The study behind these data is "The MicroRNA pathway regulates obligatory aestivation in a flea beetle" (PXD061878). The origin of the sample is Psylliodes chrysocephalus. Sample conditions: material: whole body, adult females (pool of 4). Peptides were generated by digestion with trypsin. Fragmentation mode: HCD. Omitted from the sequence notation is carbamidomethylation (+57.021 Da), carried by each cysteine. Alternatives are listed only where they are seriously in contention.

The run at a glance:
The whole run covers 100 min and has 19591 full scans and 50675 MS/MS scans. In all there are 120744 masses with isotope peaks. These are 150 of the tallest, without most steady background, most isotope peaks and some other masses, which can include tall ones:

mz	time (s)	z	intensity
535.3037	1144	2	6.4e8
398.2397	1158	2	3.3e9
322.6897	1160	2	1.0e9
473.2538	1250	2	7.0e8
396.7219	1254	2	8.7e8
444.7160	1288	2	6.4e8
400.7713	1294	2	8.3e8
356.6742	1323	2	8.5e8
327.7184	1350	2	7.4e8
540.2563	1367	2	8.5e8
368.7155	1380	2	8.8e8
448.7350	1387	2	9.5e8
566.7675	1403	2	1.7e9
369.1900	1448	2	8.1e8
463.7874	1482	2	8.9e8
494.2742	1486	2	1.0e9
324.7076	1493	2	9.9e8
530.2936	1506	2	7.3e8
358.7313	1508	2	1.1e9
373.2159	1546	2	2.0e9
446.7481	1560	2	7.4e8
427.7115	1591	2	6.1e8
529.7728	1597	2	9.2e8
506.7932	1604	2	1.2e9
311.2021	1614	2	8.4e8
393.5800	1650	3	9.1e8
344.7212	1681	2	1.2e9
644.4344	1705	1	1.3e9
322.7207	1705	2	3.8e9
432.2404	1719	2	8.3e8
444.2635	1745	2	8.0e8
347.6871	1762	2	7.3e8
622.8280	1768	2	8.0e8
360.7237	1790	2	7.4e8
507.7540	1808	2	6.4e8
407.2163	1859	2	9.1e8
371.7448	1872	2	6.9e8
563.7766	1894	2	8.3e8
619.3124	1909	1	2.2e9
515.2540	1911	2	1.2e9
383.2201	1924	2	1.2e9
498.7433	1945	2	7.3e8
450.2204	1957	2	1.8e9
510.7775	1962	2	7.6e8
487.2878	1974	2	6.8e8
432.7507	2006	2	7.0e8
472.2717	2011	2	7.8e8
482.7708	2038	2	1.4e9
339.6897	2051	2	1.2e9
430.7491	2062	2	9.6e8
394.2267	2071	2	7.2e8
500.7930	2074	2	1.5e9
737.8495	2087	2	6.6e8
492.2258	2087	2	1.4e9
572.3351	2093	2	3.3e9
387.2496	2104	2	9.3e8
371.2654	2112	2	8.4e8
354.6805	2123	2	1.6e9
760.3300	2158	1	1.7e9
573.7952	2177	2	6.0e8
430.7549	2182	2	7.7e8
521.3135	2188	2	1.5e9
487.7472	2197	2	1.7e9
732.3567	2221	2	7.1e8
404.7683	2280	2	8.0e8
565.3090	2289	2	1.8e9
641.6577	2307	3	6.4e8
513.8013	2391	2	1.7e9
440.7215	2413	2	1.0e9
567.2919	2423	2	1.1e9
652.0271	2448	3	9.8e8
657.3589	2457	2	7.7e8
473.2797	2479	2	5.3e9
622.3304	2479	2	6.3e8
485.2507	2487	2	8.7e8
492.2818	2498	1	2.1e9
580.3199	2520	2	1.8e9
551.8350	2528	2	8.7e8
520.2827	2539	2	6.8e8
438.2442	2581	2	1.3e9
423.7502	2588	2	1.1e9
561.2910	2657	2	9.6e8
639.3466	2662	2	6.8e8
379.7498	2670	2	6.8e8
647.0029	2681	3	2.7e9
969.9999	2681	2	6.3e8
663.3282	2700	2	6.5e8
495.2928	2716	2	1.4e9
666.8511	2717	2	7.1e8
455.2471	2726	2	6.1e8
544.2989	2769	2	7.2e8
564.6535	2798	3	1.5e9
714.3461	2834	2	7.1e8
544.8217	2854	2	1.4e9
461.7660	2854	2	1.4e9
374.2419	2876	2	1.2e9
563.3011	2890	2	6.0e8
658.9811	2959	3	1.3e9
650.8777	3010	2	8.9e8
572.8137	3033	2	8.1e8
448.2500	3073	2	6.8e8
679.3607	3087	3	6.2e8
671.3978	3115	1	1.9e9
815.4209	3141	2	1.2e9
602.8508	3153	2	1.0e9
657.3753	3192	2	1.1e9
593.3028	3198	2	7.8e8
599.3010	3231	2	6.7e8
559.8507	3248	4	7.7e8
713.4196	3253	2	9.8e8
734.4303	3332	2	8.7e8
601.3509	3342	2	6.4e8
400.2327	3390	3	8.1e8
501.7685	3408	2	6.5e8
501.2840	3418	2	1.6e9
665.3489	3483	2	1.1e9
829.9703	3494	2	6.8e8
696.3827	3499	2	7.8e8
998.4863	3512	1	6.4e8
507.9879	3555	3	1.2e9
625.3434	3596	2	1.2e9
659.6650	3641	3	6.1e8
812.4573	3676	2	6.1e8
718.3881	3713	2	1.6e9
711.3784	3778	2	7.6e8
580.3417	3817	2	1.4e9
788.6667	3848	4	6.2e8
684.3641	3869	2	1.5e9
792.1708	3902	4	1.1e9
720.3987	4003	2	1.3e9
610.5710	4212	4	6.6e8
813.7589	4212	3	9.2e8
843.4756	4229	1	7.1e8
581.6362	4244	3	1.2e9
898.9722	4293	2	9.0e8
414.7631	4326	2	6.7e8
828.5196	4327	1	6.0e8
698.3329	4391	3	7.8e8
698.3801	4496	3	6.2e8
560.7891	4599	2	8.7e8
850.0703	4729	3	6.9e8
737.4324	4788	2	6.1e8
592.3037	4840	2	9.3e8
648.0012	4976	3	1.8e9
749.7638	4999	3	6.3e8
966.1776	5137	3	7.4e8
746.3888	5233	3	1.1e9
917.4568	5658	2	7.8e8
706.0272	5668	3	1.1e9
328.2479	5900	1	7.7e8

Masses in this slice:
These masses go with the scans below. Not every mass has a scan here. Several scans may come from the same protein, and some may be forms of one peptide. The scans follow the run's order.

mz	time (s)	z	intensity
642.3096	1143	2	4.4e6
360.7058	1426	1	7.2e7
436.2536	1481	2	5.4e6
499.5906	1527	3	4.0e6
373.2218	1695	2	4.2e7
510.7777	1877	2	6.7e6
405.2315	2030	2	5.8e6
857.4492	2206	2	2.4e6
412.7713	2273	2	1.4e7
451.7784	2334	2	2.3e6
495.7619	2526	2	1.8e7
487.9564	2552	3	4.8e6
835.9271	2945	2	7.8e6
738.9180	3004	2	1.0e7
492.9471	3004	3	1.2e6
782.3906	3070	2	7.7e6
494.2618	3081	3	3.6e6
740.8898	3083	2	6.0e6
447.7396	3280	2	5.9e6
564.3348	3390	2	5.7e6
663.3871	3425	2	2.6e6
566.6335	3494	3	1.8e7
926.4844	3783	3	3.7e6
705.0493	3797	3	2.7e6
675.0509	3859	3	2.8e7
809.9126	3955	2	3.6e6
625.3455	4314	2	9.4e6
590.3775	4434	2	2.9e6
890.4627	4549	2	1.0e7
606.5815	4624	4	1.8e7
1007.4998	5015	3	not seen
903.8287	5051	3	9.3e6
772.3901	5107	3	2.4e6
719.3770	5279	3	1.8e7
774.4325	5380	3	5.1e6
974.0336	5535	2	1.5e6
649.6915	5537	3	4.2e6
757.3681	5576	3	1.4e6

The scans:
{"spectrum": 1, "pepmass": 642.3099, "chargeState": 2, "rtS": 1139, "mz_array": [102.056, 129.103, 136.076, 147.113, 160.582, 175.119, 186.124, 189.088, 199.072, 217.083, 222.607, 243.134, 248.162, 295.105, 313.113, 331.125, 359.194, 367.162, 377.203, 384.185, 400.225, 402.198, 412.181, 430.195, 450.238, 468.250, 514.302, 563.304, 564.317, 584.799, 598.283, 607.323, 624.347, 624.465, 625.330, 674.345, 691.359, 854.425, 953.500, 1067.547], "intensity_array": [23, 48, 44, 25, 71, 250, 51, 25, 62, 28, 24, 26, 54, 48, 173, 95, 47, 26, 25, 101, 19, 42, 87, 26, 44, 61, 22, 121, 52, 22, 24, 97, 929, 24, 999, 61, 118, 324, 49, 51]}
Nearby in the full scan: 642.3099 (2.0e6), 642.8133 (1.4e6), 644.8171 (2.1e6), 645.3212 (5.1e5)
Identified fragments:
ion	m/z
y1 +K	147.113
y2 +T	248.162
y3 +E	377.203
y5 +SV	563.304
y6 +Q	691.359
y7 +Y	854.425
y8 +V	953.500
y9 +N	1067.547
b2 +ES	217.083
b3 +N	331.125
b4 +V	430.195
y1-H2O	129.103
y3-H2O	359.194
y6-NH3	674.345
y8-H2O++	468.250
b2-H2O	199.072
b3-H2O	313.113
b4-H2O	412.181
a1	102.056
a2	189.088
a4	402.198
imm. Y	136.076
Possible peptides:
  ESNVYQSVETK	0.99
Source protein: Tumor protein D54 (PSYICH_LOCUS259, A0A9P0CBI6)

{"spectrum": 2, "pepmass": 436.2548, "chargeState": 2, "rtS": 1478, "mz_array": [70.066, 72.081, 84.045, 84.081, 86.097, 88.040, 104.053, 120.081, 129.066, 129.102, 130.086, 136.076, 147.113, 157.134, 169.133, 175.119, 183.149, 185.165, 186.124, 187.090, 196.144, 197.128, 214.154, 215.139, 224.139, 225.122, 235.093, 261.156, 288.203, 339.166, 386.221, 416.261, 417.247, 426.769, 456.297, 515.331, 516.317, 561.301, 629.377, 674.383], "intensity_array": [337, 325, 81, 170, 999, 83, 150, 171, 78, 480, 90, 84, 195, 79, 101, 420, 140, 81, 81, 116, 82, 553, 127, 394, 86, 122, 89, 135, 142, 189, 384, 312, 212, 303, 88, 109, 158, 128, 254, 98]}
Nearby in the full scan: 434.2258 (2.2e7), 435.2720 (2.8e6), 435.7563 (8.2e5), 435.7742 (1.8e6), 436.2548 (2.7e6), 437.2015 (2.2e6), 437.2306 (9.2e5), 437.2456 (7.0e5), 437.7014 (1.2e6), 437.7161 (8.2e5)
Identified fragments:
ion	m/z
y1 +R	175.119
y2 +L	288.203
y3 +Q	416.261
y4 +V	515.331
b2-H2O	224.139
b2-NH3	225.122
b3-H2O	339.166
a2	214.154
imm. V	72.081
imm. Q-NH3	84.045
imm. L/I	86.097
imm. D	88.040
Possible peptides:
  QIDVQLR	0.80
Source protein: PHD-type domain-containing protein (PSYICH_LOCUS3156, A0A9P0CKG8), if the peptide is right

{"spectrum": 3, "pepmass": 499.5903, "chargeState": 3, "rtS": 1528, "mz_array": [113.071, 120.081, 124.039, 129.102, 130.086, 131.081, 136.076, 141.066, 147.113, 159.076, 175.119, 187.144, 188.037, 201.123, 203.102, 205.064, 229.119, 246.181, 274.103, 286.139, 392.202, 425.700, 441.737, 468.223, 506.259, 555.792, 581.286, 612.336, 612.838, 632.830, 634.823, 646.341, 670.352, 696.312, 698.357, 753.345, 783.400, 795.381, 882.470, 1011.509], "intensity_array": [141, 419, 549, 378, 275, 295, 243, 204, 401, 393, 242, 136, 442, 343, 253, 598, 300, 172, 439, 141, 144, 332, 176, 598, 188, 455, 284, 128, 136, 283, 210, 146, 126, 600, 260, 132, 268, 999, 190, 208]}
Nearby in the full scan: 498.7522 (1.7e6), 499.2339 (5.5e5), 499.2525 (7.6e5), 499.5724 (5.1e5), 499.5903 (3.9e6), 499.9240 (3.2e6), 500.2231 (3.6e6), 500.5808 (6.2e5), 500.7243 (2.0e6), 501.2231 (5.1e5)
Identified fragments:
ion	m/z
y1 +K	147.113
y2 +V	246.181
y6	646.341
y7 +H	783.400
y7++	392.202
y8 +V	882.470
y8++	441.737
y9 +E	1011.509
y9++	506.259
y10++ +V	555.792
y11++ +I	612.336
y13++ +GD	698.357
b2 +TG	159.076
b3 +D	274.103
y1-H2O	129.102
y1-NH3	130.086
b2-H2O	141.066
a2	131.081
int. GDI	286.139
y11++ iso1	612.838
Possible peptides:
  TGDIVEVHEDGVVK	0.99
Source protein: long-chain-fatty-acid--CoA ligase (PSYICH_LOCUS6098, A0A9P0CQP0)

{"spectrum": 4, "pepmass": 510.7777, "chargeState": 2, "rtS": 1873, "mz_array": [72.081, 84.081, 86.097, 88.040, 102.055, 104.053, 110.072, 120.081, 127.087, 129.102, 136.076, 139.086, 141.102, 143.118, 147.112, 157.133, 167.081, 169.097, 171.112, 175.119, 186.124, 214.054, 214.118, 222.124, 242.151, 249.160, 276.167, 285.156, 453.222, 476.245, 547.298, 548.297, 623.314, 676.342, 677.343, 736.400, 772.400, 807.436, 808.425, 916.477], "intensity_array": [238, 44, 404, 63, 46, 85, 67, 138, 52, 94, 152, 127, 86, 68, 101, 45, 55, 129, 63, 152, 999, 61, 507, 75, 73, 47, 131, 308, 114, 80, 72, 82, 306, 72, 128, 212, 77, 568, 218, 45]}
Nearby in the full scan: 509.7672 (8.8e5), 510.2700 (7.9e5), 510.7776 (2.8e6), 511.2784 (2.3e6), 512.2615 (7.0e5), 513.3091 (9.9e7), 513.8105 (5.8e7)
Identified fragments:
ion	m/z
y1 +R	175.119
y2 +T	276.167
y4 +AE	476.245
y5 +F	623.314
y6 +I	736.400
y7 +A	807.436
b2 +NV	214.118
b3 +A	285.156
a2	186.124
int. VA-CO	143.118
int. VA	171.112
imm. V	72.081
imm. L/I	86.097
imm. E	102.055
imm. F	120.081
Possible peptides:
  NVAIFAETR	0.99
Source protein: long-chain-fatty-acid--CoA ligase (PSYICH_LOCUS6098, A0A9P0CQP0)

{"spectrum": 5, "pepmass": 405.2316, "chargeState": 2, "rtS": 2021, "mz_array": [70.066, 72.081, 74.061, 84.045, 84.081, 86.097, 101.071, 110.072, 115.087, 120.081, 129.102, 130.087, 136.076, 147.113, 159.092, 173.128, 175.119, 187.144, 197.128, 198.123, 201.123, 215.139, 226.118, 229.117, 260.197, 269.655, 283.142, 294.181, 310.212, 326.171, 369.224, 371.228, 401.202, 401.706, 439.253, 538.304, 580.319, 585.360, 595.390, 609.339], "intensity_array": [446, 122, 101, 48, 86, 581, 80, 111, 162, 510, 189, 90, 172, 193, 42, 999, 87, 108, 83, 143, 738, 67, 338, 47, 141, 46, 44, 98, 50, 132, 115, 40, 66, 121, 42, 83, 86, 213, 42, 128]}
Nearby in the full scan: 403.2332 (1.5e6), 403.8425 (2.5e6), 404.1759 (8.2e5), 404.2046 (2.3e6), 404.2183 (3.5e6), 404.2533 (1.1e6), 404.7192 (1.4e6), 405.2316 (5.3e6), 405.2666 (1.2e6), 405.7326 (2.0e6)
Identified fragments:
ion	m/z
y1 +K	147.113
y2 +F	294.181
y4 +PF	538.304
y4++	269.655
y5 +A	609.339
b2 +TV	201.123
y1-H2O	129.102
y1-NH3	130.087
a1	74.061
a2	173.128
imm. P	70.066
imm. V	72.081
imm. K-NH3	84.081
imm. F	120.081
Possible peptides:
  TVAPFFK	0.95
Source protein: Dynein heavy chain, cytoplasmic (PSYICH_LOCUS14417, A0A9P0D5D5)

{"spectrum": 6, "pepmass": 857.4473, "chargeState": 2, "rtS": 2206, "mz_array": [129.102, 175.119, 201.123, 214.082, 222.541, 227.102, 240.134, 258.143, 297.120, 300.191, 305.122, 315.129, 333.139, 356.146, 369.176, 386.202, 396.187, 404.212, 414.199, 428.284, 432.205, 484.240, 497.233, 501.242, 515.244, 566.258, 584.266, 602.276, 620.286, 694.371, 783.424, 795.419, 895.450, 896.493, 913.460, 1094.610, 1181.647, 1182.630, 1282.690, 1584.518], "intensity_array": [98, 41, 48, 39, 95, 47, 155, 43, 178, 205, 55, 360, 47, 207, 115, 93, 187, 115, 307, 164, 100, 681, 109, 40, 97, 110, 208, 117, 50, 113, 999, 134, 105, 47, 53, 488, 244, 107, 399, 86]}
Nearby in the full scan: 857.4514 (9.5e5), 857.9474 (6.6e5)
Identified fragments:
ion	m/z
y3 +PLA	300.191
y4 +K	428.284
y7 +PEE	783.424
y8 +I	896.493
y10 +PT	1094.610
y11 +S	1181.647
y12 +T	1282.690
b4	333.139
b5 +V	432.205
b7 +TS	620.286
b3-H2O	214.082
b4-H2O	315.129
b5-H2O	414.199
b6-H2O	515.244
b7-H2O	602.276
b10-H2O	913.460
a5	404.212
int. TV	201.123
int. PE	227.102
int. EK-H2O	240.134
int. EK	258.143
int. PEE	356.146
int. PEEK	484.240
int. PEEKPL	694.371
Possible peptides:
  SGSTVTSPTIPEEKPLA	0.99
Source protein: Tumor protein D54 (PSYICH_LOCUS259, A0A9P0CBI6)

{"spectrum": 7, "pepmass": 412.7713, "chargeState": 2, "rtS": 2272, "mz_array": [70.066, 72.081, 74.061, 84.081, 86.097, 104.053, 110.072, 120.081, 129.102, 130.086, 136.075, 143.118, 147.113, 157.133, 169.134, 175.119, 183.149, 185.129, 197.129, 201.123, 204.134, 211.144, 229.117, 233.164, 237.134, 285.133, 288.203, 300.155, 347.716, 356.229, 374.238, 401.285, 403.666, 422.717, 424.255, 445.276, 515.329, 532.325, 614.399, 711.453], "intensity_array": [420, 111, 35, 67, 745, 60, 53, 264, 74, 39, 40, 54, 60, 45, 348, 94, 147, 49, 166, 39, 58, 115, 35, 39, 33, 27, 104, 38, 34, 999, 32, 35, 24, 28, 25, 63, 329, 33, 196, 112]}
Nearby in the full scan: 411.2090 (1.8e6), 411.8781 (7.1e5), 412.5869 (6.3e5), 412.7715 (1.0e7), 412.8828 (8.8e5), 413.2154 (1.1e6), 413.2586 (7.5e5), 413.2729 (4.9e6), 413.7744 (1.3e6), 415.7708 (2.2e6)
Identified fragments:
ion	m/z
y1 +R	175.119
y2 +L	288.203
y3 +L	401.285
y4 +N	515.329
y5 +V	614.399
y6 +P	711.453
y6++	356.229
b2 +LP	211.144
b4 +VN	424.255
y6-NH3++	347.716
a2	183.149
int. PV-CO	169.134
int. PV	197.129
imm. P	70.066
imm. V	72.081
imm. L/I	86.097
Possible peptides:
  LPVNLLR	0.99
Source protein: Dynein heavy chain, cytoplasmic (PSYICH_LOCUS14417, A0A9P0D5D5)

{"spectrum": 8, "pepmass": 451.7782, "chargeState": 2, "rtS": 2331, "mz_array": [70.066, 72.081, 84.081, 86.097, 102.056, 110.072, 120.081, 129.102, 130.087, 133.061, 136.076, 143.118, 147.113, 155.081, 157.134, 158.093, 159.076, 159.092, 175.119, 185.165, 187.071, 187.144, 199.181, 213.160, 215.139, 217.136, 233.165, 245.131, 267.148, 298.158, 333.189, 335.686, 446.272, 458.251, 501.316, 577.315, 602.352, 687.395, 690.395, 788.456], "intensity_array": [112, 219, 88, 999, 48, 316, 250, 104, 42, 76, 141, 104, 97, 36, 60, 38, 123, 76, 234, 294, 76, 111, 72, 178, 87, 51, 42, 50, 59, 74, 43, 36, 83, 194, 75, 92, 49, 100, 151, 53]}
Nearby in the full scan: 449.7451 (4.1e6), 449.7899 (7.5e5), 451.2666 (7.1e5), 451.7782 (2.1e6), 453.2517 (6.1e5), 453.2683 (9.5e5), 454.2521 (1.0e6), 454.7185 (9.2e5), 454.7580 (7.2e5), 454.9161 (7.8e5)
Identified fragments:
ion	m/z
y1 +R	175.119
y3 +AS	333.189
y4 +I	446.272
y5 +M	577.315
y6 +I	690.395
b2 +LV	213.160
y1-NH3	158.093
a2	185.165
int. AS	159.076
int. IM-CO	217.136
int. IM	245.131
imm. V	72.081
imm. L/I	86.097
Possible peptides:
  LVIMIASR	0.99
Source protein: CBP80/20-dependent translation initiation factor (PSYICH_LOCUS2443, A0A9P0CFZ5)

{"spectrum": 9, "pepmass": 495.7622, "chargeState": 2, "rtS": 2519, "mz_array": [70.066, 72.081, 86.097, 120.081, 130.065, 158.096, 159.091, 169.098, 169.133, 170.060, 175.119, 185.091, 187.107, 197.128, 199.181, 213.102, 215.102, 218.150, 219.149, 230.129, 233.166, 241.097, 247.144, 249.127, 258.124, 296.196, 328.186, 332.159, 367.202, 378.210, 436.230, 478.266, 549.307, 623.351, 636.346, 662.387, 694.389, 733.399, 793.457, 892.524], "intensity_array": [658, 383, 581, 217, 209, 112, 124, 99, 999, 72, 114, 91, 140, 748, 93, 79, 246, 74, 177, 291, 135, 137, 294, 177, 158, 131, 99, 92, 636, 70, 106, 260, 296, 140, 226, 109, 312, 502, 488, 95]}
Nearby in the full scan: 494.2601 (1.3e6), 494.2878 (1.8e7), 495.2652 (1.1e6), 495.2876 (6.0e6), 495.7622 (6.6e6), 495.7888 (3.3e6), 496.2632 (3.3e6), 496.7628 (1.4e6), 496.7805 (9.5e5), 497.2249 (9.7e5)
Identified fragments:
ion	m/z
y1 +R	175.119
y3 +FN	436.230
y5 +SI	636.346
y6 +P	733.399
y6++	367.202
b2 +WA	258.124
a2	230.129
imm. P	70.066
imm. L/I	86.097
imm. F	120.081
imm. W	159.091
Possible peptides:
  WAPSIFNR	0.99
Source protein: Mitochondrial import inner membrane translocase subunit TIM50 (PSYICH_LOCUS4336, A0A9P0GBG5)

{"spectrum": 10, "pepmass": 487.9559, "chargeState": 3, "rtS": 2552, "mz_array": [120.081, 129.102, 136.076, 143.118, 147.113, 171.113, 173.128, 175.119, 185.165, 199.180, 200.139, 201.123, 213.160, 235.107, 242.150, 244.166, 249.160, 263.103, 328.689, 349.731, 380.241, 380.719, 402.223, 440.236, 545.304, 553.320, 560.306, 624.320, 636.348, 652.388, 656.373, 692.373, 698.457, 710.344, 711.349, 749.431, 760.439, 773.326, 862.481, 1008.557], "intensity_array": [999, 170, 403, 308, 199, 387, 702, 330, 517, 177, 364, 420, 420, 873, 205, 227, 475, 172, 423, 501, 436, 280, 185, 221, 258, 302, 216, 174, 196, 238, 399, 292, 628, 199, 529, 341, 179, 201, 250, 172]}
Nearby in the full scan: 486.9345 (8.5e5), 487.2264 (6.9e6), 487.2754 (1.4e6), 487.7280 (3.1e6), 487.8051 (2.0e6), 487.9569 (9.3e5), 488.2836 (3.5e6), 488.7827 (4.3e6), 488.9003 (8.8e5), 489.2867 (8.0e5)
Identified fragments:
ion	m/z
y1 +R	175.119
y4 +AHG	440.236
y5 +L	553.320
y6 +V	652.388
y10	1008.557
b2 +VL	213.160
y8-H2O	862.481
a2	185.165
Possible peptides:
  VLLQGADIVLAHGR	0.90
Source protein: ATP-binding cassette sub-family F member 3 (PSYICH_LOCUS12089, A0A9P0GGI9)

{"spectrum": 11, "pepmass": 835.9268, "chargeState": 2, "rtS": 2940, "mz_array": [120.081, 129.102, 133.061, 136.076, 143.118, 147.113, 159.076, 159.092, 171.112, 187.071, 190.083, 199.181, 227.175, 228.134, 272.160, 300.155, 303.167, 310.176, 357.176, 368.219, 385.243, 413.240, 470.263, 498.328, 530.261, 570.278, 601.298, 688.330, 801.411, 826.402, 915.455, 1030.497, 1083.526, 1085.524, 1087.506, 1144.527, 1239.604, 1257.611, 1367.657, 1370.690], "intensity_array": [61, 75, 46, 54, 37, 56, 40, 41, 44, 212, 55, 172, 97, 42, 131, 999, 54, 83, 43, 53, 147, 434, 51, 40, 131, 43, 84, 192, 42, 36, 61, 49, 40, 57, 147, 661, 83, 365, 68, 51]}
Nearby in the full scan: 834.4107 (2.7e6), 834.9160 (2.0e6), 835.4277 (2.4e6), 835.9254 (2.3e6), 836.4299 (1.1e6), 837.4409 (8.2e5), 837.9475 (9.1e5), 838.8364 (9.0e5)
Identified fragments:
ion	m/z
y1 +K	147.113
y2 +Y	310.176
y4 +GY	530.261
y5 +A	601.298
y6 +S	688.330
y7 +I	801.411
y8 +N	915.455
y10 +GD	1087.506
y11 +G	1144.527
y12 +I	1257.611
y13 +I	1370.690
b2 +GE	187.071
b3 +I	300.155
b4 +I	413.240
y1-H2O	129.102
y12-H2O	1239.604
a2	159.076
a3	272.160
a4	385.243
int. IG-CO	143.118
int. IG	171.112
int. II-CO	199.181
int. II	227.175
int. NI	228.134
imm. Y	136.076
Possible peptides:
  GEIIIGGDNISAGYYK isolated at M+1	0.99
Source protein: long-chain-fatty-acid--CoA ligase (PSYICH_LOCUS6098, A0A9P0CQP0)

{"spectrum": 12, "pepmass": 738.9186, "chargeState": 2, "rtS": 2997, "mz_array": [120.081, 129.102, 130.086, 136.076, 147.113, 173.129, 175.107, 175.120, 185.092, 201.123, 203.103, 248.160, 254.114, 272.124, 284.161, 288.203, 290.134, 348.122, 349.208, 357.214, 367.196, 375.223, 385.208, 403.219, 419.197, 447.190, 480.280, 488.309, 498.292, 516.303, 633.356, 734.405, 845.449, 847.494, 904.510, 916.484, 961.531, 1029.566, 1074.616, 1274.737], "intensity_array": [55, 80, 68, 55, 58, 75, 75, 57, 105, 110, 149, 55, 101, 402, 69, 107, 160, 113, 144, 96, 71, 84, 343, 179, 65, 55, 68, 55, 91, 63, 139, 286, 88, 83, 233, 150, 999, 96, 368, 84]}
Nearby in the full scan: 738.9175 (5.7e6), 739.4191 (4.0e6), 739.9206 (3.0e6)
Identified fragments:
ion	m/z
y1 +K	147.113
y2 +T	248.160
y3 +T	349.208
y6 +GNI	633.356
y7 +T	734.405
y8 +I	847.494
y9 +G	904.510
y10 +G	961.531
y11 +L	1074.616
y13 +SL	1274.737
b2 +TT	203.103
b3 +S	290.134
b4 +L	403.219
b5 +L	516.303
y1-H2O	129.102
y1-NH3	130.086
b2-H2O	185.092
b3-H2O	272.124
b4-H2O	385.208
b5-H2O	498.292
a2	175.107
a4	375.223
a5	488.309
int. SL-CO	173.129
int. SL	201.123
Possible peptides:
  TTSLLGGITGNITTK	0.99
Source protein: Tumor protein D54 (PSYICH_LOCUS259, A0A9P0CBI6)

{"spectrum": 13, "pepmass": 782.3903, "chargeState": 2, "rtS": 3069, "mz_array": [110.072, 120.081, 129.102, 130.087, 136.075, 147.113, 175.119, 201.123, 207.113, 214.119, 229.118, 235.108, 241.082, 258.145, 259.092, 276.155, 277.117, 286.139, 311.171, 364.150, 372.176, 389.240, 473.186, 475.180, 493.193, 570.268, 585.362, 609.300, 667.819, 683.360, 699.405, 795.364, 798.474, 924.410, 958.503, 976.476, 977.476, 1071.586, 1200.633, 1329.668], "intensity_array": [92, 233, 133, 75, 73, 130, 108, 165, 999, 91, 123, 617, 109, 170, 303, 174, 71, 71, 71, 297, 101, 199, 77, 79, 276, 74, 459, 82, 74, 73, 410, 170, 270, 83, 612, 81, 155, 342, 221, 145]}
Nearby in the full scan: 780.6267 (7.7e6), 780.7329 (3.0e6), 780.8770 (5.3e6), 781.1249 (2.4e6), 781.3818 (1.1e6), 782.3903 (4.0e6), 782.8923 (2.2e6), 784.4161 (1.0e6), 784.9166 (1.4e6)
Identified fragments:
ion	m/z
y1 +K	147.113
y2 +E	276.155
y3 +I	389.240
y5 +PV	585.362
y6 +N	699.405
y7 +V	798.474
y8 +C	958.503
y9 +L	1071.586
y10 +E	1200.633
y11 +E	1329.668
b2 +SF	235.108
b3 +E	364.150
b4 +E	493.193
y1-H2O	129.102
y1-NH3	130.087
y2-H2O	258.145
b4-H2O	475.180
a2	207.113
int. VN	214.119
int. EE-H2O	241.082
int. EE	259.092
int. FE	277.117
int. VNP	311.171
int. EEL	372.176
imm. F	120.081
Possible peptides:
  SFEELCVNPVIEK	0.99
Source protein: long-chain-fatty-acid--CoA ligase (PSYICH_LOCUS6098, A0A9P0CQP0)

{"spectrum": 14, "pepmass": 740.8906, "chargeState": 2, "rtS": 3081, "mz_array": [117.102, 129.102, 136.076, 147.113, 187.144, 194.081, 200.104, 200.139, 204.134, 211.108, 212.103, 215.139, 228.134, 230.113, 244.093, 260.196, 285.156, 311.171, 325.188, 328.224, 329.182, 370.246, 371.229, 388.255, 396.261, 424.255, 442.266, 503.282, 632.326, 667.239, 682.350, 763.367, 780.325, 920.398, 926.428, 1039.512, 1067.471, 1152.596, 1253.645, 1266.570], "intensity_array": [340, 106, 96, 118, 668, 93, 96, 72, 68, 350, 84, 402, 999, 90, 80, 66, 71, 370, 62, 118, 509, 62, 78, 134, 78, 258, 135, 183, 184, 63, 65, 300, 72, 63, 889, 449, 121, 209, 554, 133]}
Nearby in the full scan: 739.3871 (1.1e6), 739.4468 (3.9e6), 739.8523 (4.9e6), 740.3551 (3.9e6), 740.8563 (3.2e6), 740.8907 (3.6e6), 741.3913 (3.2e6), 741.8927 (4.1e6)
Identified fragments:
ion	m/z
y1 +K	147.113
y2 +L	260.196
y3 +Q	388.255
y4 +D	503.282
y5 +E	632.326
y6 +M	763.367
y7 +Y	926.428
y8 +I	1039.512
y9 +L	1152.596
y10 +T	1253.645
b2 +VQ	228.134
b3 +T	329.182
b4 +L	442.266
y1-H2O	129.102
y3-H2O	370.246
y3-NH3	371.229
y11-H2O++	682.350
b2-NH3	211.108
b3-H2O	311.171
b4-H2O	424.255
a2	200.139
int. TL-CO	187.144
int. QT-H2O	212.103
int. TL	215.139
int. QT	230.113
int. DQ	244.093
int. TLI	328.224
imm. Y	136.076
Possible peptides:
  VQTLIYMEDQLK	0.99
Source protein: long-chain-fatty-acid--CoA ligase (PSYICH_LOCUS6098, A0A9P0CQP0)

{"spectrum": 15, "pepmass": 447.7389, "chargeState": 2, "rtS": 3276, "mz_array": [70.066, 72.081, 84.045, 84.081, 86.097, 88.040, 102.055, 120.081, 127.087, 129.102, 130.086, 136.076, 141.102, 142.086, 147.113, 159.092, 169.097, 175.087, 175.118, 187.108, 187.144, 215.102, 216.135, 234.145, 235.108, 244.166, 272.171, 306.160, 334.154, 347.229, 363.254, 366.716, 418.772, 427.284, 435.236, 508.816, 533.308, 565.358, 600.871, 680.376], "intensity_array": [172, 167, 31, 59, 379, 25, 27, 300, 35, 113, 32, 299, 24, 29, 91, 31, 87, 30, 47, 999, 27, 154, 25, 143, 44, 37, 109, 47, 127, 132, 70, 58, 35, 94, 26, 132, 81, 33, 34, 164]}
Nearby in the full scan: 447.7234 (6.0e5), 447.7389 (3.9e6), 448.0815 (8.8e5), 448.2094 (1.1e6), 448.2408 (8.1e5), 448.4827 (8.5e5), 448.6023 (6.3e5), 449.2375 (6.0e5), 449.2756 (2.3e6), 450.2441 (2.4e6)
Identified fragments:
ion	m/z
y1 +K	147.113
y2 +S	234.145
y3 +L	347.229
y4 +W	533.308
y5 +F	680.376
b2 +DV	215.102
y1-H2O	129.102
y1-NH3	130.086
y2-H2O	216.135
a1	88.040
a2	187.108
int. FW-CO	306.160
int. FW	334.154
imm. V	72.081
imm. K-NH3	84.081
imm. L/I	86.097
imm. F	120.081
imm. W	159.092
Possible peptides:
  DVFWLSK	0.99
Source protein: Actin-related protein 2 (PSYICH_LOCUS7028, A0A9P0CP64)

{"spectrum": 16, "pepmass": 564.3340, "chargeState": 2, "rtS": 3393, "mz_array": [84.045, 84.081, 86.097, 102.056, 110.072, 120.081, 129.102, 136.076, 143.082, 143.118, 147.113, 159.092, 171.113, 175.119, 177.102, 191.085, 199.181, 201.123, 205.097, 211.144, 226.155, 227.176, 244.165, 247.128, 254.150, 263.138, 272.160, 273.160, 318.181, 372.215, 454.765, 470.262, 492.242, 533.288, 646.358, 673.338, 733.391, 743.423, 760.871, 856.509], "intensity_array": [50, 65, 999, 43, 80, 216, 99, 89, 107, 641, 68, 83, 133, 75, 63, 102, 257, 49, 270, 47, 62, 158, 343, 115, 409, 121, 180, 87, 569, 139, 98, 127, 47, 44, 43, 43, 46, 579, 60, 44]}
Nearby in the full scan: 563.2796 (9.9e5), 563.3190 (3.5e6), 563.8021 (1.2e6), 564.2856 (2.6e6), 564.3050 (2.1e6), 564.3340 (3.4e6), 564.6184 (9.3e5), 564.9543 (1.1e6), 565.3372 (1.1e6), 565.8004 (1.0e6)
Identified fragments:
ion	m/z
y1 +R	175.119
y5	533.288
y7 +PL	743.423
y7++	372.215
y8 +I	856.509
b3 +ASI	272.160
b3-H2O	254.150
a3	244.165
int. VA-CO	143.118
int. VA	171.113
int. II-CO	199.181
int. SI	201.123
int. IP	211.144
int. II	227.176
imm. L/I	86.097
Possible peptides:
  ASIIPLVAGMR	0.99
Source protein: Dynein heavy chain, cytoplasmic (PSYICH_LOCUS14417, A0A9P0D5D5)

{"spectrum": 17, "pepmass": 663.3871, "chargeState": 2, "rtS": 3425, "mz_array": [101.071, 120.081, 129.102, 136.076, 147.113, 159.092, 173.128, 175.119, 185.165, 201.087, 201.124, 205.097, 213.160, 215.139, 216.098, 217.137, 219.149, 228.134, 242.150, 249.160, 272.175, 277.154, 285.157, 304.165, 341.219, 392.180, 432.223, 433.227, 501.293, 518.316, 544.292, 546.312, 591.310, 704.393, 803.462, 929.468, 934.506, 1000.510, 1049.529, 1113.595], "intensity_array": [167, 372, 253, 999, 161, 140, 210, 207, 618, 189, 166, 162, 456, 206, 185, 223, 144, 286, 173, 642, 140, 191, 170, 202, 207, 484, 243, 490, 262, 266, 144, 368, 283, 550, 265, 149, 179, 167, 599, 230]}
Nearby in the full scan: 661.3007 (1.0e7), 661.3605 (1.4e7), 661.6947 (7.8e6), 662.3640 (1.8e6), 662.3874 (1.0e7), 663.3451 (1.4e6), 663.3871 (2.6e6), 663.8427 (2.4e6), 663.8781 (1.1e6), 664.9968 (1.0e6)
Identified fragments:
ion	m/z
y1 +K	147.113
y5	501.293
y1-H2O	129.102
a2	215.139
imm. Q	101.071
Possible peptides:
  ELELQVLTGPVK	0.60
Source protein: Rho guanine nucleotide exchange factor 7 (PSYICH_LOCUS9193, A0A9P0CSC8), if the peptide is right

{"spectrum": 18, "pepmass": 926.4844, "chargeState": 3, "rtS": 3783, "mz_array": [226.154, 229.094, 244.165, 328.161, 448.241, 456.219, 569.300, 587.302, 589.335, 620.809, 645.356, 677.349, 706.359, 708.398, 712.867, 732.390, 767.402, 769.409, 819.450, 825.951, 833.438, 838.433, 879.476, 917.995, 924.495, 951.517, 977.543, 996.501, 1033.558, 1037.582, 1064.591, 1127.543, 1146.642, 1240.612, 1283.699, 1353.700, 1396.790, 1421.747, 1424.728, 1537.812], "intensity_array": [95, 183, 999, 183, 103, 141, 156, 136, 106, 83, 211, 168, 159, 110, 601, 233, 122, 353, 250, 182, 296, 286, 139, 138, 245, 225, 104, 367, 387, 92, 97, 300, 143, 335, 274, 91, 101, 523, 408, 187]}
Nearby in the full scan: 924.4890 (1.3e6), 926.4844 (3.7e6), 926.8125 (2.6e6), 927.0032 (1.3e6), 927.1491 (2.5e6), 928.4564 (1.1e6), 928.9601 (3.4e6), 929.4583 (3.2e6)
Identified fragments:
ion	m/z
y2 +PK	244.165
y7	645.356
y8 +S	732.390
y9 +T	833.438
y10 +Y	996.501
y11 +M	1127.543
b6	587.302
b12	1240.612
b12++	620.809
b13 +I	1353.700
b13++	677.349
b14 +A	1424.728
b14++	712.867
b15 +I	1537.812
b15++	769.409
b16++ +I	825.951
y2-H2O	226.154
Possible peptides:
  SSIVAEPPKTDDIAIIMYTSGSTGVPK	0.90
Source protein: long-chain-fatty-acid--CoA ligase (PSYICH_LOCUS6098, A0A9P0CQP0)
Another precursor seems to contribute: NNVQIHLPLDFITAEK (2+), giving b2 229.094, b3 328.161, y4 448.241, b4 456.219, b6 706.359, y6 708.398, b7 819.450, y9 1033.558, y10 1146.642, y11 1283.699, y12 1396.790

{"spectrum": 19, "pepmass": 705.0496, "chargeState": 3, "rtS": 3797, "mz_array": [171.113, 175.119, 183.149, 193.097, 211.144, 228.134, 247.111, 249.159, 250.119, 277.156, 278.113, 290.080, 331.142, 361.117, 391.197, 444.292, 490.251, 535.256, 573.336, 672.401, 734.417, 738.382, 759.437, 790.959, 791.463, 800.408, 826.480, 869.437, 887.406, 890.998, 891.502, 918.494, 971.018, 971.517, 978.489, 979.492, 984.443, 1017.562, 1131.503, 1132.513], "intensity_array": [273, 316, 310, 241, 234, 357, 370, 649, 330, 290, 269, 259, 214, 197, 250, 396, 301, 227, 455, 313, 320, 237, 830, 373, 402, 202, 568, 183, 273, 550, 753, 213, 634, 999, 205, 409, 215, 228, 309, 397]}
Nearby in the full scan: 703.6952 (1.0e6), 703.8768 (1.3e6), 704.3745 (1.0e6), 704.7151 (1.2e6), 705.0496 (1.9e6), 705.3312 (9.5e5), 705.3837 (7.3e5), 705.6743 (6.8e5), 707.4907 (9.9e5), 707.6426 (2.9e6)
Identified fragments:
ion	m/z
y1 +R	175.119
y4 +GLV	444.292
y5 +E	573.336
y6 +V	672.401
y7 +S	759.437
y13++	734.417
y14++ +I	790.959
y15++ +A	826.480
y16++ +E	890.998
y17++ +C	971.018
b2 +GI	171.113
b3 +C	331.142
b7	800.408
int. CEA	361.117
y14++ iso1	791.463
y16++ iso1	891.502
y17++ iso1	971.517
Possible peptides:
  GICEAIRPLDNLSVEGLVR isolated at M+2	0.99
Source protein: Dynein heavy chain, cytoplasmic (PSYICH_LOCUS14417, A0A9P0D5D5)

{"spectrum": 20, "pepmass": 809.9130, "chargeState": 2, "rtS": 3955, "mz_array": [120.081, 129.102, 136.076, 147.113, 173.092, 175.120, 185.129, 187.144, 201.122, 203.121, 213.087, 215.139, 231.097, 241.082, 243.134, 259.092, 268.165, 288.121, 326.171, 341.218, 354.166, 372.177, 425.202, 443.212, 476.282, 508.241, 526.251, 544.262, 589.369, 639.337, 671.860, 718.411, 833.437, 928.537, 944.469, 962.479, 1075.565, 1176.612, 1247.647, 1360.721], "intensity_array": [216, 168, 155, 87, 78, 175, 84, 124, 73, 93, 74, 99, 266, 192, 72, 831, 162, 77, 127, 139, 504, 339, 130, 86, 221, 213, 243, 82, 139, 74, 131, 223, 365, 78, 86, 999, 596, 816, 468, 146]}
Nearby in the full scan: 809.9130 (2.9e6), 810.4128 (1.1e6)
Identified fragments:
ion	m/z
y1 +R	175.120
y4 +STL	476.282
y5 +I	589.369
y6 +E	718.411
y7 +D	833.437
y8 +E	962.479
y9 +I	1075.565
y10 +T	1176.612
y11 +A	1247.647
y12 +L	1360.721
b2 +EE	259.092
b3 +L	372.177
b4 +A	443.212
b5 +T	544.262
y8-H2O	944.469
y12-H2O++	671.860
b2-H2O	241.082
b3-H2O	354.166
b4-H2O	425.202
b5-H2O	526.251
b6-H2O	639.337
a2	231.097
int. AT	173.092
int. LA	185.129
int. TI-CO	187.144
int. IS	201.122
int. TI	215.139
int. EL	243.134
Possible peptides:
  EELATIEDEISTLR	0.99
Source protein: Tumor protein D54 (PSYICH_LOCUS259, A0A9P0CBI6)

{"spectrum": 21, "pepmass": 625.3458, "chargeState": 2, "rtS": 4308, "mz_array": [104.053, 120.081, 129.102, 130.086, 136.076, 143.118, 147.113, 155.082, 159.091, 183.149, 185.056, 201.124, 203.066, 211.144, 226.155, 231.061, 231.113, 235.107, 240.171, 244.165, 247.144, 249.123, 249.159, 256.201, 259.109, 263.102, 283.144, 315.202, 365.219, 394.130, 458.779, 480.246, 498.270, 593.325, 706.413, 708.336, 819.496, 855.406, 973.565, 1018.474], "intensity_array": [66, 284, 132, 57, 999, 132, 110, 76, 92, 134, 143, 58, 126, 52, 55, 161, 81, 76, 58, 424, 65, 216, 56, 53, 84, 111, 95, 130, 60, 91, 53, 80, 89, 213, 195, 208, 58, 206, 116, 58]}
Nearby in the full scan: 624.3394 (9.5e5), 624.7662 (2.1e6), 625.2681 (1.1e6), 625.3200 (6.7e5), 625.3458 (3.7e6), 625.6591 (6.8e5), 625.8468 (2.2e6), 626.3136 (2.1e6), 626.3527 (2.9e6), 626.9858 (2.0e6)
Identified fragments:
ion	m/z
y1 +K	147.113
y3 +FA	365.219
y4 +D	480.246
y5 +I	593.325
y6 +I	706.413
y7 +I	819.496
y8++ +P	458.779
y9 +G	973.565
y1-H2O	129.102
y1-NH3	130.086
y2-NH3	201.124
b2-H2O	259.109
a2	249.123
imm. F	120.081
Possible peptides:
  EFGPIIIDFAK	0.99
Source protein: Dynein heavy chain, cytoplasmic (PSYICH_LOCUS14417, A0A9P0D5D5)
Another precursor seems to contribute: DDYFDMFAPK (2+), giving b2 231.061, y2 244.165, y3 315.202, y6 708.336, y7 855.406, y8 1018.474

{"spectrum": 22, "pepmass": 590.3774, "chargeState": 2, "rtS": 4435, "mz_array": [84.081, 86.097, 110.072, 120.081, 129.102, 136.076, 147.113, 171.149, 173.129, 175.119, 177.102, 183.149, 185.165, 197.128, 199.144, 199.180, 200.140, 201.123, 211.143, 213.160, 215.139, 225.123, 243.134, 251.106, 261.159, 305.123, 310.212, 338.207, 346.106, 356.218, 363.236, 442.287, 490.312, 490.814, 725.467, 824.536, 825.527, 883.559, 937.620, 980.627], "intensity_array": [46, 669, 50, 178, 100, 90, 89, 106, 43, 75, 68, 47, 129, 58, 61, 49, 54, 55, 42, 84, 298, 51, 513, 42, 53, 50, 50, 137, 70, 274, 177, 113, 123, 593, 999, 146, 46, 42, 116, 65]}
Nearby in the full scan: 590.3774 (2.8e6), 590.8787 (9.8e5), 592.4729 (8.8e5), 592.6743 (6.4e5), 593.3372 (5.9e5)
Identified fragments:
ion	m/z
y1 +R	175.119
y6	725.467
y6++	363.236
y7 +V	824.536
y8 +L	937.620
b2 +EL	243.134
b3 +L	356.218
b2-H2O	225.123
b3-H2O	338.207
a2	215.139
int. PL-CO	183.149
int. LV-CO	185.165
int. VP	197.128
int. PL	211.143
int. LV	213.160
int. LVP	310.212
imm. L/I	86.097
Possible peptides:
  ELLVPLNILR	0.90
Source protein: alpha-1,2-Mannosidase (PSYICH_LOCUS13870, A0A9P0D3G9)

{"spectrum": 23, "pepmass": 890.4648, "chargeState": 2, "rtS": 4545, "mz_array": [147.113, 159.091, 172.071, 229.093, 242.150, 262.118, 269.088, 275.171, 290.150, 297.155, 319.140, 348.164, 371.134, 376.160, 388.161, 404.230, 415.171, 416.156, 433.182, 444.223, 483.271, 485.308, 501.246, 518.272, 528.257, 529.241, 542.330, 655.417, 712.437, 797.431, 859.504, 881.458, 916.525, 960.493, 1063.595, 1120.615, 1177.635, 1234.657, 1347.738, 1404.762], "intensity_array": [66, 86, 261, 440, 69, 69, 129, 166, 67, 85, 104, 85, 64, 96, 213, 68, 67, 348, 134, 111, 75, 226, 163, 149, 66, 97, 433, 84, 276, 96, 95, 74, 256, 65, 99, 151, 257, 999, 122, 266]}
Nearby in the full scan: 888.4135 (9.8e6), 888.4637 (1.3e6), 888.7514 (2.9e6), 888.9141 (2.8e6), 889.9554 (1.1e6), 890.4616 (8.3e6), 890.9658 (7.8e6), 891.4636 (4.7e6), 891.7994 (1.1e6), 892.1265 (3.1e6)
Identified fragments:
ion	m/z
y1 +K	147.113
y3 +GA	275.171
y5 +PL	485.308
y6 +G	542.330
y7 +L	655.417
y8 +G	712.437
y9 +F	859.504
y10 +G	916.525
y11 +F	1063.595
y12 +G	1120.615
y13 +G	1177.635
y14 +G	1234.657
y15 +I	1347.738
y16 +G	1404.762
b2 +NG	172.071
b3 +G	229.093
b4 +F	376.160
b5 +G	433.182
b5-H2O	415.171
b5-NH3	416.156
b6-H2O	528.257
b6-NH3	529.241
a4	348.164
precursor-H2O++	881.458
int. LGA	242.150
int. GGF	262.118
int. GGFG	319.140
Possible peptides:
  NGGFGIGGGFGFGLGPLGAK	0.99
Source protein: Uncharacterized protein (PSYICH_LOCUS5997, A0A9P0CJY5)

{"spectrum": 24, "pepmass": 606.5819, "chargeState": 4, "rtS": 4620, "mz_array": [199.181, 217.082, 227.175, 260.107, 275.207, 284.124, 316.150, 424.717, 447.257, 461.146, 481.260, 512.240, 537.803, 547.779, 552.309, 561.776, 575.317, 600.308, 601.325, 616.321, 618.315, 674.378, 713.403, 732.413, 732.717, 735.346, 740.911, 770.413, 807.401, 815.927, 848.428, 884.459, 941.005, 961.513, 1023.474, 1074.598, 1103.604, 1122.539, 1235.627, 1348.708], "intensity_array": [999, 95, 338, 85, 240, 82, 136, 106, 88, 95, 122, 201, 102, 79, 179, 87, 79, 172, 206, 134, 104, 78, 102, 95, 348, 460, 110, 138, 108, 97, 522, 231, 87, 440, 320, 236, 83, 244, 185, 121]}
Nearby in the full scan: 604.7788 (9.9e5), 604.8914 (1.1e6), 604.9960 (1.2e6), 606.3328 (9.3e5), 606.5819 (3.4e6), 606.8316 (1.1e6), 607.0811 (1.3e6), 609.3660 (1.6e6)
Identified fragments:
ion	m/z
y2 +KK	275.207
y4 +GD	447.257
y5 +Q	575.317
y6 +C	735.346
y7 +I	848.428
y7++	424.717
y8 +L	961.513
y8++	481.260
y9 +L	1074.598
y9++	537.803
y14++	815.927
y15++ +H	884.459
y16++ +L	941.005
y19+++ +TDV	732.717
y20+++ +L	770.413
b2 +LL	227.175
b12	1348.708
b11-H2O++	616.321
a2	199.181
int. TD	217.082
int. TDV	316.150
int. CQGD	461.146
Possible peptides:
  LLTDVLHDLNDVLLICQGDKK isolated at M+1	0.99
Source protein: Dynein heavy chain, cytoplasmic (PSYICH_LOCUS14417, A0A9P0D5D5)

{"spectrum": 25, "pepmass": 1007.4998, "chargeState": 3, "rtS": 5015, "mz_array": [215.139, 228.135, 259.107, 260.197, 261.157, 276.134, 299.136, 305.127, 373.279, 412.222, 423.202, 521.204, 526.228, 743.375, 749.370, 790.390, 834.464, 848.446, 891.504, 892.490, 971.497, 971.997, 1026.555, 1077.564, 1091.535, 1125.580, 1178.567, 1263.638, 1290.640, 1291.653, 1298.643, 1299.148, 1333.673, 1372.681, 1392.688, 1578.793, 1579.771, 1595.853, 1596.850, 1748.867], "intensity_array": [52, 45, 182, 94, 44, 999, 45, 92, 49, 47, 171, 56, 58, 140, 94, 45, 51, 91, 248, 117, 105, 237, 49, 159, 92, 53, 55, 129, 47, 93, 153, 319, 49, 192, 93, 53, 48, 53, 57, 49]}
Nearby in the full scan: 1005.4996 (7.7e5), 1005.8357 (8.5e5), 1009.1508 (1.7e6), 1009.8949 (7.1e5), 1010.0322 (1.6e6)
Identified fragments:
ion	m/z
y2 +IK	260.197
y3 +I	373.279
y7	834.464
y8 +G	891.504
y9 +W	1077.564
y11 +GE	1263.638
y12 +E	1392.688
y15 +ENL	1748.867
y22++	1298.643
b2 +FQ	276.134
b3 +F	423.202
b2-NH3	259.107
int. NL	228.135
int. PTNWLH	749.370
y22++ iso1	1299.148
Possible peptides:
  FQFPTNWLHVENLEGEWGAFNEIIK isolated at M+2	0.85
Source protein: Dynein heavy chain, cytoplasmic (PSYICH_LOCUS14417, A0A9P0D5D5)

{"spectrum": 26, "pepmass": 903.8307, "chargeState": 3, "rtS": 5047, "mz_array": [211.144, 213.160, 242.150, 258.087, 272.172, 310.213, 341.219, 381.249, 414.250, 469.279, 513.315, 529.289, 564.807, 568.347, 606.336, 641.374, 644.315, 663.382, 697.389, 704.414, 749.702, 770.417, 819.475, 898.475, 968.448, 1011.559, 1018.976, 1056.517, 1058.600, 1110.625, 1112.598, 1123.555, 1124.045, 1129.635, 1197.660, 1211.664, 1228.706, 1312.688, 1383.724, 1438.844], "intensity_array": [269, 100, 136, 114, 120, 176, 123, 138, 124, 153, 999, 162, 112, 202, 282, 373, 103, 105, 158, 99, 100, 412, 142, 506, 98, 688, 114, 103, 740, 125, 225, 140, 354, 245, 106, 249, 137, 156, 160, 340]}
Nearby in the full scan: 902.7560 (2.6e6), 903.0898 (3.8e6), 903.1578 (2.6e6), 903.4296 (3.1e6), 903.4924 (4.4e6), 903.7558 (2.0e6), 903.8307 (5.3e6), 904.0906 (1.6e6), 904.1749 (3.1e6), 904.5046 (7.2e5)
Identified fragments:
ion	m/z
y4	513.315
y5 +Q	641.374
y6 +E	770.417
y7 +Q	898.475
y8 +L	1011.559
y9 +V	1110.625
y10 +S	1197.660
y11 +D	1312.688
y12 +A	1383.724
b2 +VL	213.160
b3 +Q	341.219
b4 +Q	469.279
b5 +V	568.347
b6 +E	697.389
b10	1112.598
b11 +V	1211.664
int. LQ	242.150
Possible peptides:
  VLQQVESTLNVLADSVLQEQPQLR isolated at M+2	0.99
Source protein: Dynein heavy chain, cytoplasmic (PSYICH_LOCUS14417, A0A9P0D5D5)

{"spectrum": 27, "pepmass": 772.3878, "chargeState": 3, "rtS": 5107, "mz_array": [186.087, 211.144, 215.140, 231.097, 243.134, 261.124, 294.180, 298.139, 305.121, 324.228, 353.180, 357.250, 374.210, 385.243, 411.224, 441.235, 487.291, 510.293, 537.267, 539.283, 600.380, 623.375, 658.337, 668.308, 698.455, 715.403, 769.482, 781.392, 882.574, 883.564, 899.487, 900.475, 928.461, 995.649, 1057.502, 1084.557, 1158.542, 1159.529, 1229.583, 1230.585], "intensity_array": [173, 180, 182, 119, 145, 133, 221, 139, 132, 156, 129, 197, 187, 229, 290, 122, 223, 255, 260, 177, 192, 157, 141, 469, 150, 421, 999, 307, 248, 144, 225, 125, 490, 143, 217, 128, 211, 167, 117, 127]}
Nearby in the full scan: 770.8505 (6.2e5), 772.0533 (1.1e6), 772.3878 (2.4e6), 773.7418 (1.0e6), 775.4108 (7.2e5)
Identified fragments:
ion	m/z
y2 +FK	294.180
y4 +NE	537.267
y5 +M	668.308
y6 +I	781.392
y7 +F	928.461
y8 +E	1057.502
y9 +T	1158.542
y10 +A	1229.583
b2 +YP	261.124
b3 +L	374.210
b4 +I	487.291
b5 +I	600.380
b6 +D	715.403
b8 +PS	899.487
b10 +GQ	1084.557
int. GQ	186.087
int. PL	211.144
int. TE	231.097
int. PLI	324.228
y10 iso1	1230.585
Possible peptides:
  YPLIIDPSGQATEFIMNEFK isolated at M+2	0.98
Source protein: Dynein heavy chain, cytoplasmic (PSYICH_LOCUS14417, A0A9P0D5D5)

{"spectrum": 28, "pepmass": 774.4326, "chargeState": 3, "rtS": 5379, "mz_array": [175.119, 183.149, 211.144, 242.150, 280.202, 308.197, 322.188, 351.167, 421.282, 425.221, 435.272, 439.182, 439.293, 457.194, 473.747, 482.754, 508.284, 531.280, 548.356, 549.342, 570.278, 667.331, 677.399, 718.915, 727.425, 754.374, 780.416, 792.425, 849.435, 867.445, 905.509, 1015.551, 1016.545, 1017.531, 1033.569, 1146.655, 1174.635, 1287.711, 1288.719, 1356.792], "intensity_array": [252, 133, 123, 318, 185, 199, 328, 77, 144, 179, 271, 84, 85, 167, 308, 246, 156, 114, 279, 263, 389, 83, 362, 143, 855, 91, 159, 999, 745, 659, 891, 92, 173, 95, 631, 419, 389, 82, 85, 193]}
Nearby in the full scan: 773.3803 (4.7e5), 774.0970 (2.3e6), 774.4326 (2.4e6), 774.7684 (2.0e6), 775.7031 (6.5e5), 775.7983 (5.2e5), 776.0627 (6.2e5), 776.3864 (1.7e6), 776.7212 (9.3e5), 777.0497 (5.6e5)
Identified fragments:
ion	m/z
y1 +R	175.119
y2 +F	322.188
y3 +L	435.272
y4 +I	548.356
y5 +E	677.399
y6 +D	792.425
y7 +L	905.509
y8 +Q	1033.569
y9 +L	1146.655
y11 +PI	1356.792
y12++ +P	727.425
b2 +LP	211.144
b5 +ETE	570.278
b6 +P	667.331
b7 +L	780.416
b8 +S	867.445
b11 +PPI	1174.635
b12 +L	1287.711
y8-H2O	1015.551
y8-NH3	1016.545
y8-H2O++	508.284
y12-NH3++	718.915
b8-H2O	849.435
a2	183.149
int. LQ	242.150
int. PPI	308.197
int. PPIL	421.282
int. PETE	457.194
int. PPILQ	549.342
b12 iso1	1288.719
Possible peptides:
  LPETEPLSPPILQLDEILFR isolated at M+1	0.98
Source protein: ATP-binding cassette sub-family F member 3 (PSYICH_LOCUS12089, A0A9P0GGI9)

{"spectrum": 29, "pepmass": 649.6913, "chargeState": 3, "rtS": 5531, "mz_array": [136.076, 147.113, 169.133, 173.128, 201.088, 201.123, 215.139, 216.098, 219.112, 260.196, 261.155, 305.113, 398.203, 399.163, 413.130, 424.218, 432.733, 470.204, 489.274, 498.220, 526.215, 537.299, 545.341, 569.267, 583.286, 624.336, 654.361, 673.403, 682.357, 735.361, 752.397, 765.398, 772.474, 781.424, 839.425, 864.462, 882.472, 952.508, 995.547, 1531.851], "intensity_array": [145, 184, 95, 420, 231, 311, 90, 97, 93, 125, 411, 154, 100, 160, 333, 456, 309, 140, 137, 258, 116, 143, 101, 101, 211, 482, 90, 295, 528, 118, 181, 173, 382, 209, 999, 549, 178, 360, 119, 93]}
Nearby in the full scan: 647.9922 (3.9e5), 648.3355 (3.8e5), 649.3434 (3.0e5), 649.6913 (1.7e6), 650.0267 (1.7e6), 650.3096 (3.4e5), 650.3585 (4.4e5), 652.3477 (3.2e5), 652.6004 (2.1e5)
Identified fragments:
ion	m/z
y1 +K	147.113
y3 +GG	261.155
y4 +Y	424.218
y5 +I	537.299
y6 +S	624.336
y7 +Q	752.397
y8 +S	839.425
y9 +L	952.508
b5	569.267
b6 +L	682.357
b7 +V	781.424
b8 +T	882.472
b9 +L	995.547
y7-NH3	735.361
b8-H2O	864.462
a2	169.133
a6	654.361
int. VT-CO	173.128
int. VT	201.123
int. TL	215.139
int. SQ	216.098
int. PWD	399.163
int. PWDA	470.204
int. PWDAL	583.286
imm. Y	136.076
Possible peptides:
  VPWDALVTLLSQSIYGGK	0.99
Source protein: Dynein heavy chain, cytoplasmic (PSYICH_LOCUS14417, A0A9P0D5D5)

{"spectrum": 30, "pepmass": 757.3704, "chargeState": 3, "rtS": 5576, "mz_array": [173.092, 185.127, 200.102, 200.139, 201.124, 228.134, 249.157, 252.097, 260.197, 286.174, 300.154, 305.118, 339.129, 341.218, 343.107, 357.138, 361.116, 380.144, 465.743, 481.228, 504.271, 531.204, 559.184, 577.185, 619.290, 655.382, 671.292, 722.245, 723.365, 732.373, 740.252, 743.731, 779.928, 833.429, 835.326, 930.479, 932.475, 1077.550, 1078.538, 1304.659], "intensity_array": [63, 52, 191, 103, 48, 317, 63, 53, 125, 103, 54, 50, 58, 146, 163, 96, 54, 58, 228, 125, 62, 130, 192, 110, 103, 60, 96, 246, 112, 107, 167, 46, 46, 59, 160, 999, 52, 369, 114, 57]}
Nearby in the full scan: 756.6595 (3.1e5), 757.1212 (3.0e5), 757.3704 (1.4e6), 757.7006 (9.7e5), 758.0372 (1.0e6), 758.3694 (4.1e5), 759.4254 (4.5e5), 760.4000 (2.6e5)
Identified fragments:
ion	m/z
y2 +LK	260.197
y4 +ED	504.271
y5 +D	619.290
y6 +I	732.373
y7 +T	833.429
y8 +P	930.479
y8++	465.743
y9 +F	1077.550
y11 +NI	1304.659
b3 +[Acetyl]-GTC	361.116
b5 +SE	577.185
b6 +Y	740.252
b3-H2O	343.107
b5-H2O	559.184
b6-H2O	722.245
b7-H2O	835.326
a2	173.092
int. IN-CO	200.139
int. IN	228.134
int. IIN	341.218
int. SEY	380.144
Possible peptides:
  [Acetyl]-GTCSEYIINIFPTIDEDLK	0.99
Source protein: ATP-binding cassette sub-family F member 3 (PSYICH_LOCUS12089, A0A9P0GGI9)

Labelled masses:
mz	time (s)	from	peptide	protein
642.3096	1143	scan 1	ESNVYQSVETK	Tumor protein D54 (A0A9P0CBI6)
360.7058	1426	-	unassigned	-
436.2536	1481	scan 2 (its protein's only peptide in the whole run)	QIDVQLR (uncertain)	PHD-type domain-containing protein (A0A9P0CKG8), if the peptide is right (rests on one peptide)
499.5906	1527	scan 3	TGDIVEVHEDGVVK	long-chain-fatty-acid--CoA ligase (A0A9P0CQP0)
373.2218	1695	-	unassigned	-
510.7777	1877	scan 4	NVAIFAETR	long-chain-fatty-acid--CoA ligase (A0A9P0CQP0)
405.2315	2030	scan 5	TVAPFFK	Dynein heavy chain, cytoplasmic (A0A9P0D5D5)
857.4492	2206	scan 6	SGSTVTSPTIPEEKPLA	Tumor protein D54 (A0A9P0CBI6)
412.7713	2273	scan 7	LPVNLLR	Dynein heavy chain, cytoplasmic (A0A9P0D5D5)
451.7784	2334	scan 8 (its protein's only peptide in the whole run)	LVIMIASR	CBP80/20-dependent translation initiation factor (A0A9P0CFZ5) (rests on one peptide)
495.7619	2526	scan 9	WAPSIFNR	Mitochondrial import inner membrane translocase subunit TIM50 (A0A9P0GBG5)
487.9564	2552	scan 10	VLLQGADIVLAHGR	ATP-binding cassette sub-family F member 3 (A0A9P0GGI9)
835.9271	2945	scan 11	GEIIIGGDNISAGYYK isolated at M+1	long-chain-fatty-acid--CoA ligase (A0A9P0CQP0)
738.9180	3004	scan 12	TTSLLGGITGNITTK	Tumor protein D54 (A0A9P0CBI6)
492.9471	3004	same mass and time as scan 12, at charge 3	TTSLLGGITGNITTK	Tumor protein D54 (A0A9P0CBI6)
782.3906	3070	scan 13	SFEELCVNPVIEK	long-chain-fatty-acid--CoA ligase (A0A9P0CQP0)
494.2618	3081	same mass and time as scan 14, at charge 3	VQTLIYMEDQLK	long-chain-fatty-acid--CoA ligase (A0A9P0CQP0)
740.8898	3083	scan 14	VQTLIYMEDQLK	long-chain-fatty-acid--CoA ligase (A0A9P0CQP0)
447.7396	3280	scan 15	DVFWLSK	Actin-related protein 2 (A0A9P0CP64)
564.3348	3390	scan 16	ASIIPLVAGMR	Dynein heavy chain, cytoplasmic (A0A9P0D5D5)
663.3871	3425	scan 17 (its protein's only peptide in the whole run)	ELELQVLTGPVK (uncertain)	Rho guanine nucleotide exchange factor 7 (A0A9P0CSC8), if the peptide is right (rests on one peptide)
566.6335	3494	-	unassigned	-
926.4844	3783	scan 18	SSIVAEPPKTDDIAIIMYTSGSTGVPK	long-chain-fatty-acid--CoA ligase (A0A9P0CQP0)
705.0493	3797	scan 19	GICEAIRPLDNLSVEGLVR isolated at M+2	Dynein heavy chain, cytoplasmic (A0A9P0D5D5)
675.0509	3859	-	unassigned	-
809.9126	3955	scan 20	EELATIEDEISTLR	Tumor protein D54 (A0A9P0CBI6)
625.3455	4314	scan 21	EFGPIIIDFAK	Dynein heavy chain, cytoplasmic (A0A9P0D5D5)
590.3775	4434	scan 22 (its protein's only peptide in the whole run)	ELLVPLNILR	alpha-1,2-Mannosidase (A0A9P0D3G9) (rests on one peptide)
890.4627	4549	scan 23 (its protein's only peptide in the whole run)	NGGFGIGGGFGFGLGPLGAK	Uncharacterized protein (A0A9P0CJY5) (rests on one peptide)
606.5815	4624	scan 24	LLTDVLHDLNDVLLICQGDKK isolated at M+1	Dynein heavy chain, cytoplasmic (A0A9P0D5D5)
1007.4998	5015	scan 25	FQFPTNWLHVENLEGEWGAFNEIIK isolated at M+2	Dynein heavy chain, cytoplasmic (A0A9P0D5D5)
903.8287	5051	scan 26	VLQQVESTLNVLADSVLQEQPQLR isolated at M+2	Dynein heavy chain, cytoplasmic (A0A9P0D5D5)
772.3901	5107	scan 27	YPLIIDPSGQATEFIMNEFK isolated at M+2	Dynein heavy chain, cytoplasmic (A0A9P0D5D5)
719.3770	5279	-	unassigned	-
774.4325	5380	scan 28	LPETEPLSPPILQLDEILFR isolated at M+1	ATP-binding cassette sub-family F member 3 (A0A9P0GGI9)
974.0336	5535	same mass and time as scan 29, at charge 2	VPWDALVTLLSQSIYGGK	Dynein heavy chain, cytoplasmic (A0A9P0D5D5)
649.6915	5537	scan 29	VPWDALVTLLSQSIYGGK	Dynein heavy chain, cytoplasmic (A0A9P0D5D5)
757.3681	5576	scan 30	[Acetyl]-GTCSEYIINIFPTIDEDLK	ATP-binding cassette sub-family F member 3 (A0A9P0GGI9)

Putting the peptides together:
- Scans 1, 6, 12 and 20: 4 peptides of Tumor protein D54 (PSYICH_LOCUS259, A0A9P0CBI6). These scans cover residues 159-172, 210-220, 237-251 and 305-321 of its 321 residues.
- Scans 3, 4, 11, 13, 14 and 18: 6 peptides of long-chain-fatty-acid--CoA ligase (PSYICH_LOCUS6098, A0A9P0CQP0). These scans cover residues 162-170, 231-242, 269-295, 525-540, 560-573 and 643-655 of its 718 residues.
- Scans 5, 7, 16, 19, 21, 24, 25, 26, 27 and 29: 10 peptides of Dynein heavy chain, cytoplasmic (PSYICH_LOCUS14417, A0A9P0D5D5). These scans cover residues 157-163, 797-807, 1096-1106, 1197-1221, 1774-1797, 2796-2814, 3577-3596, 4126-4132, 4230-4247 and 4419-4439 of its 4647 residues.
- Scans 10, 28 and 30: 3 peptides of ATP-binding cassette sub-family F member 3 (PSYICH_LOCUS12089, A0A9P0GGI9). These scans cover residues 2-20, 191-204 and 480-499 of its 709 residues.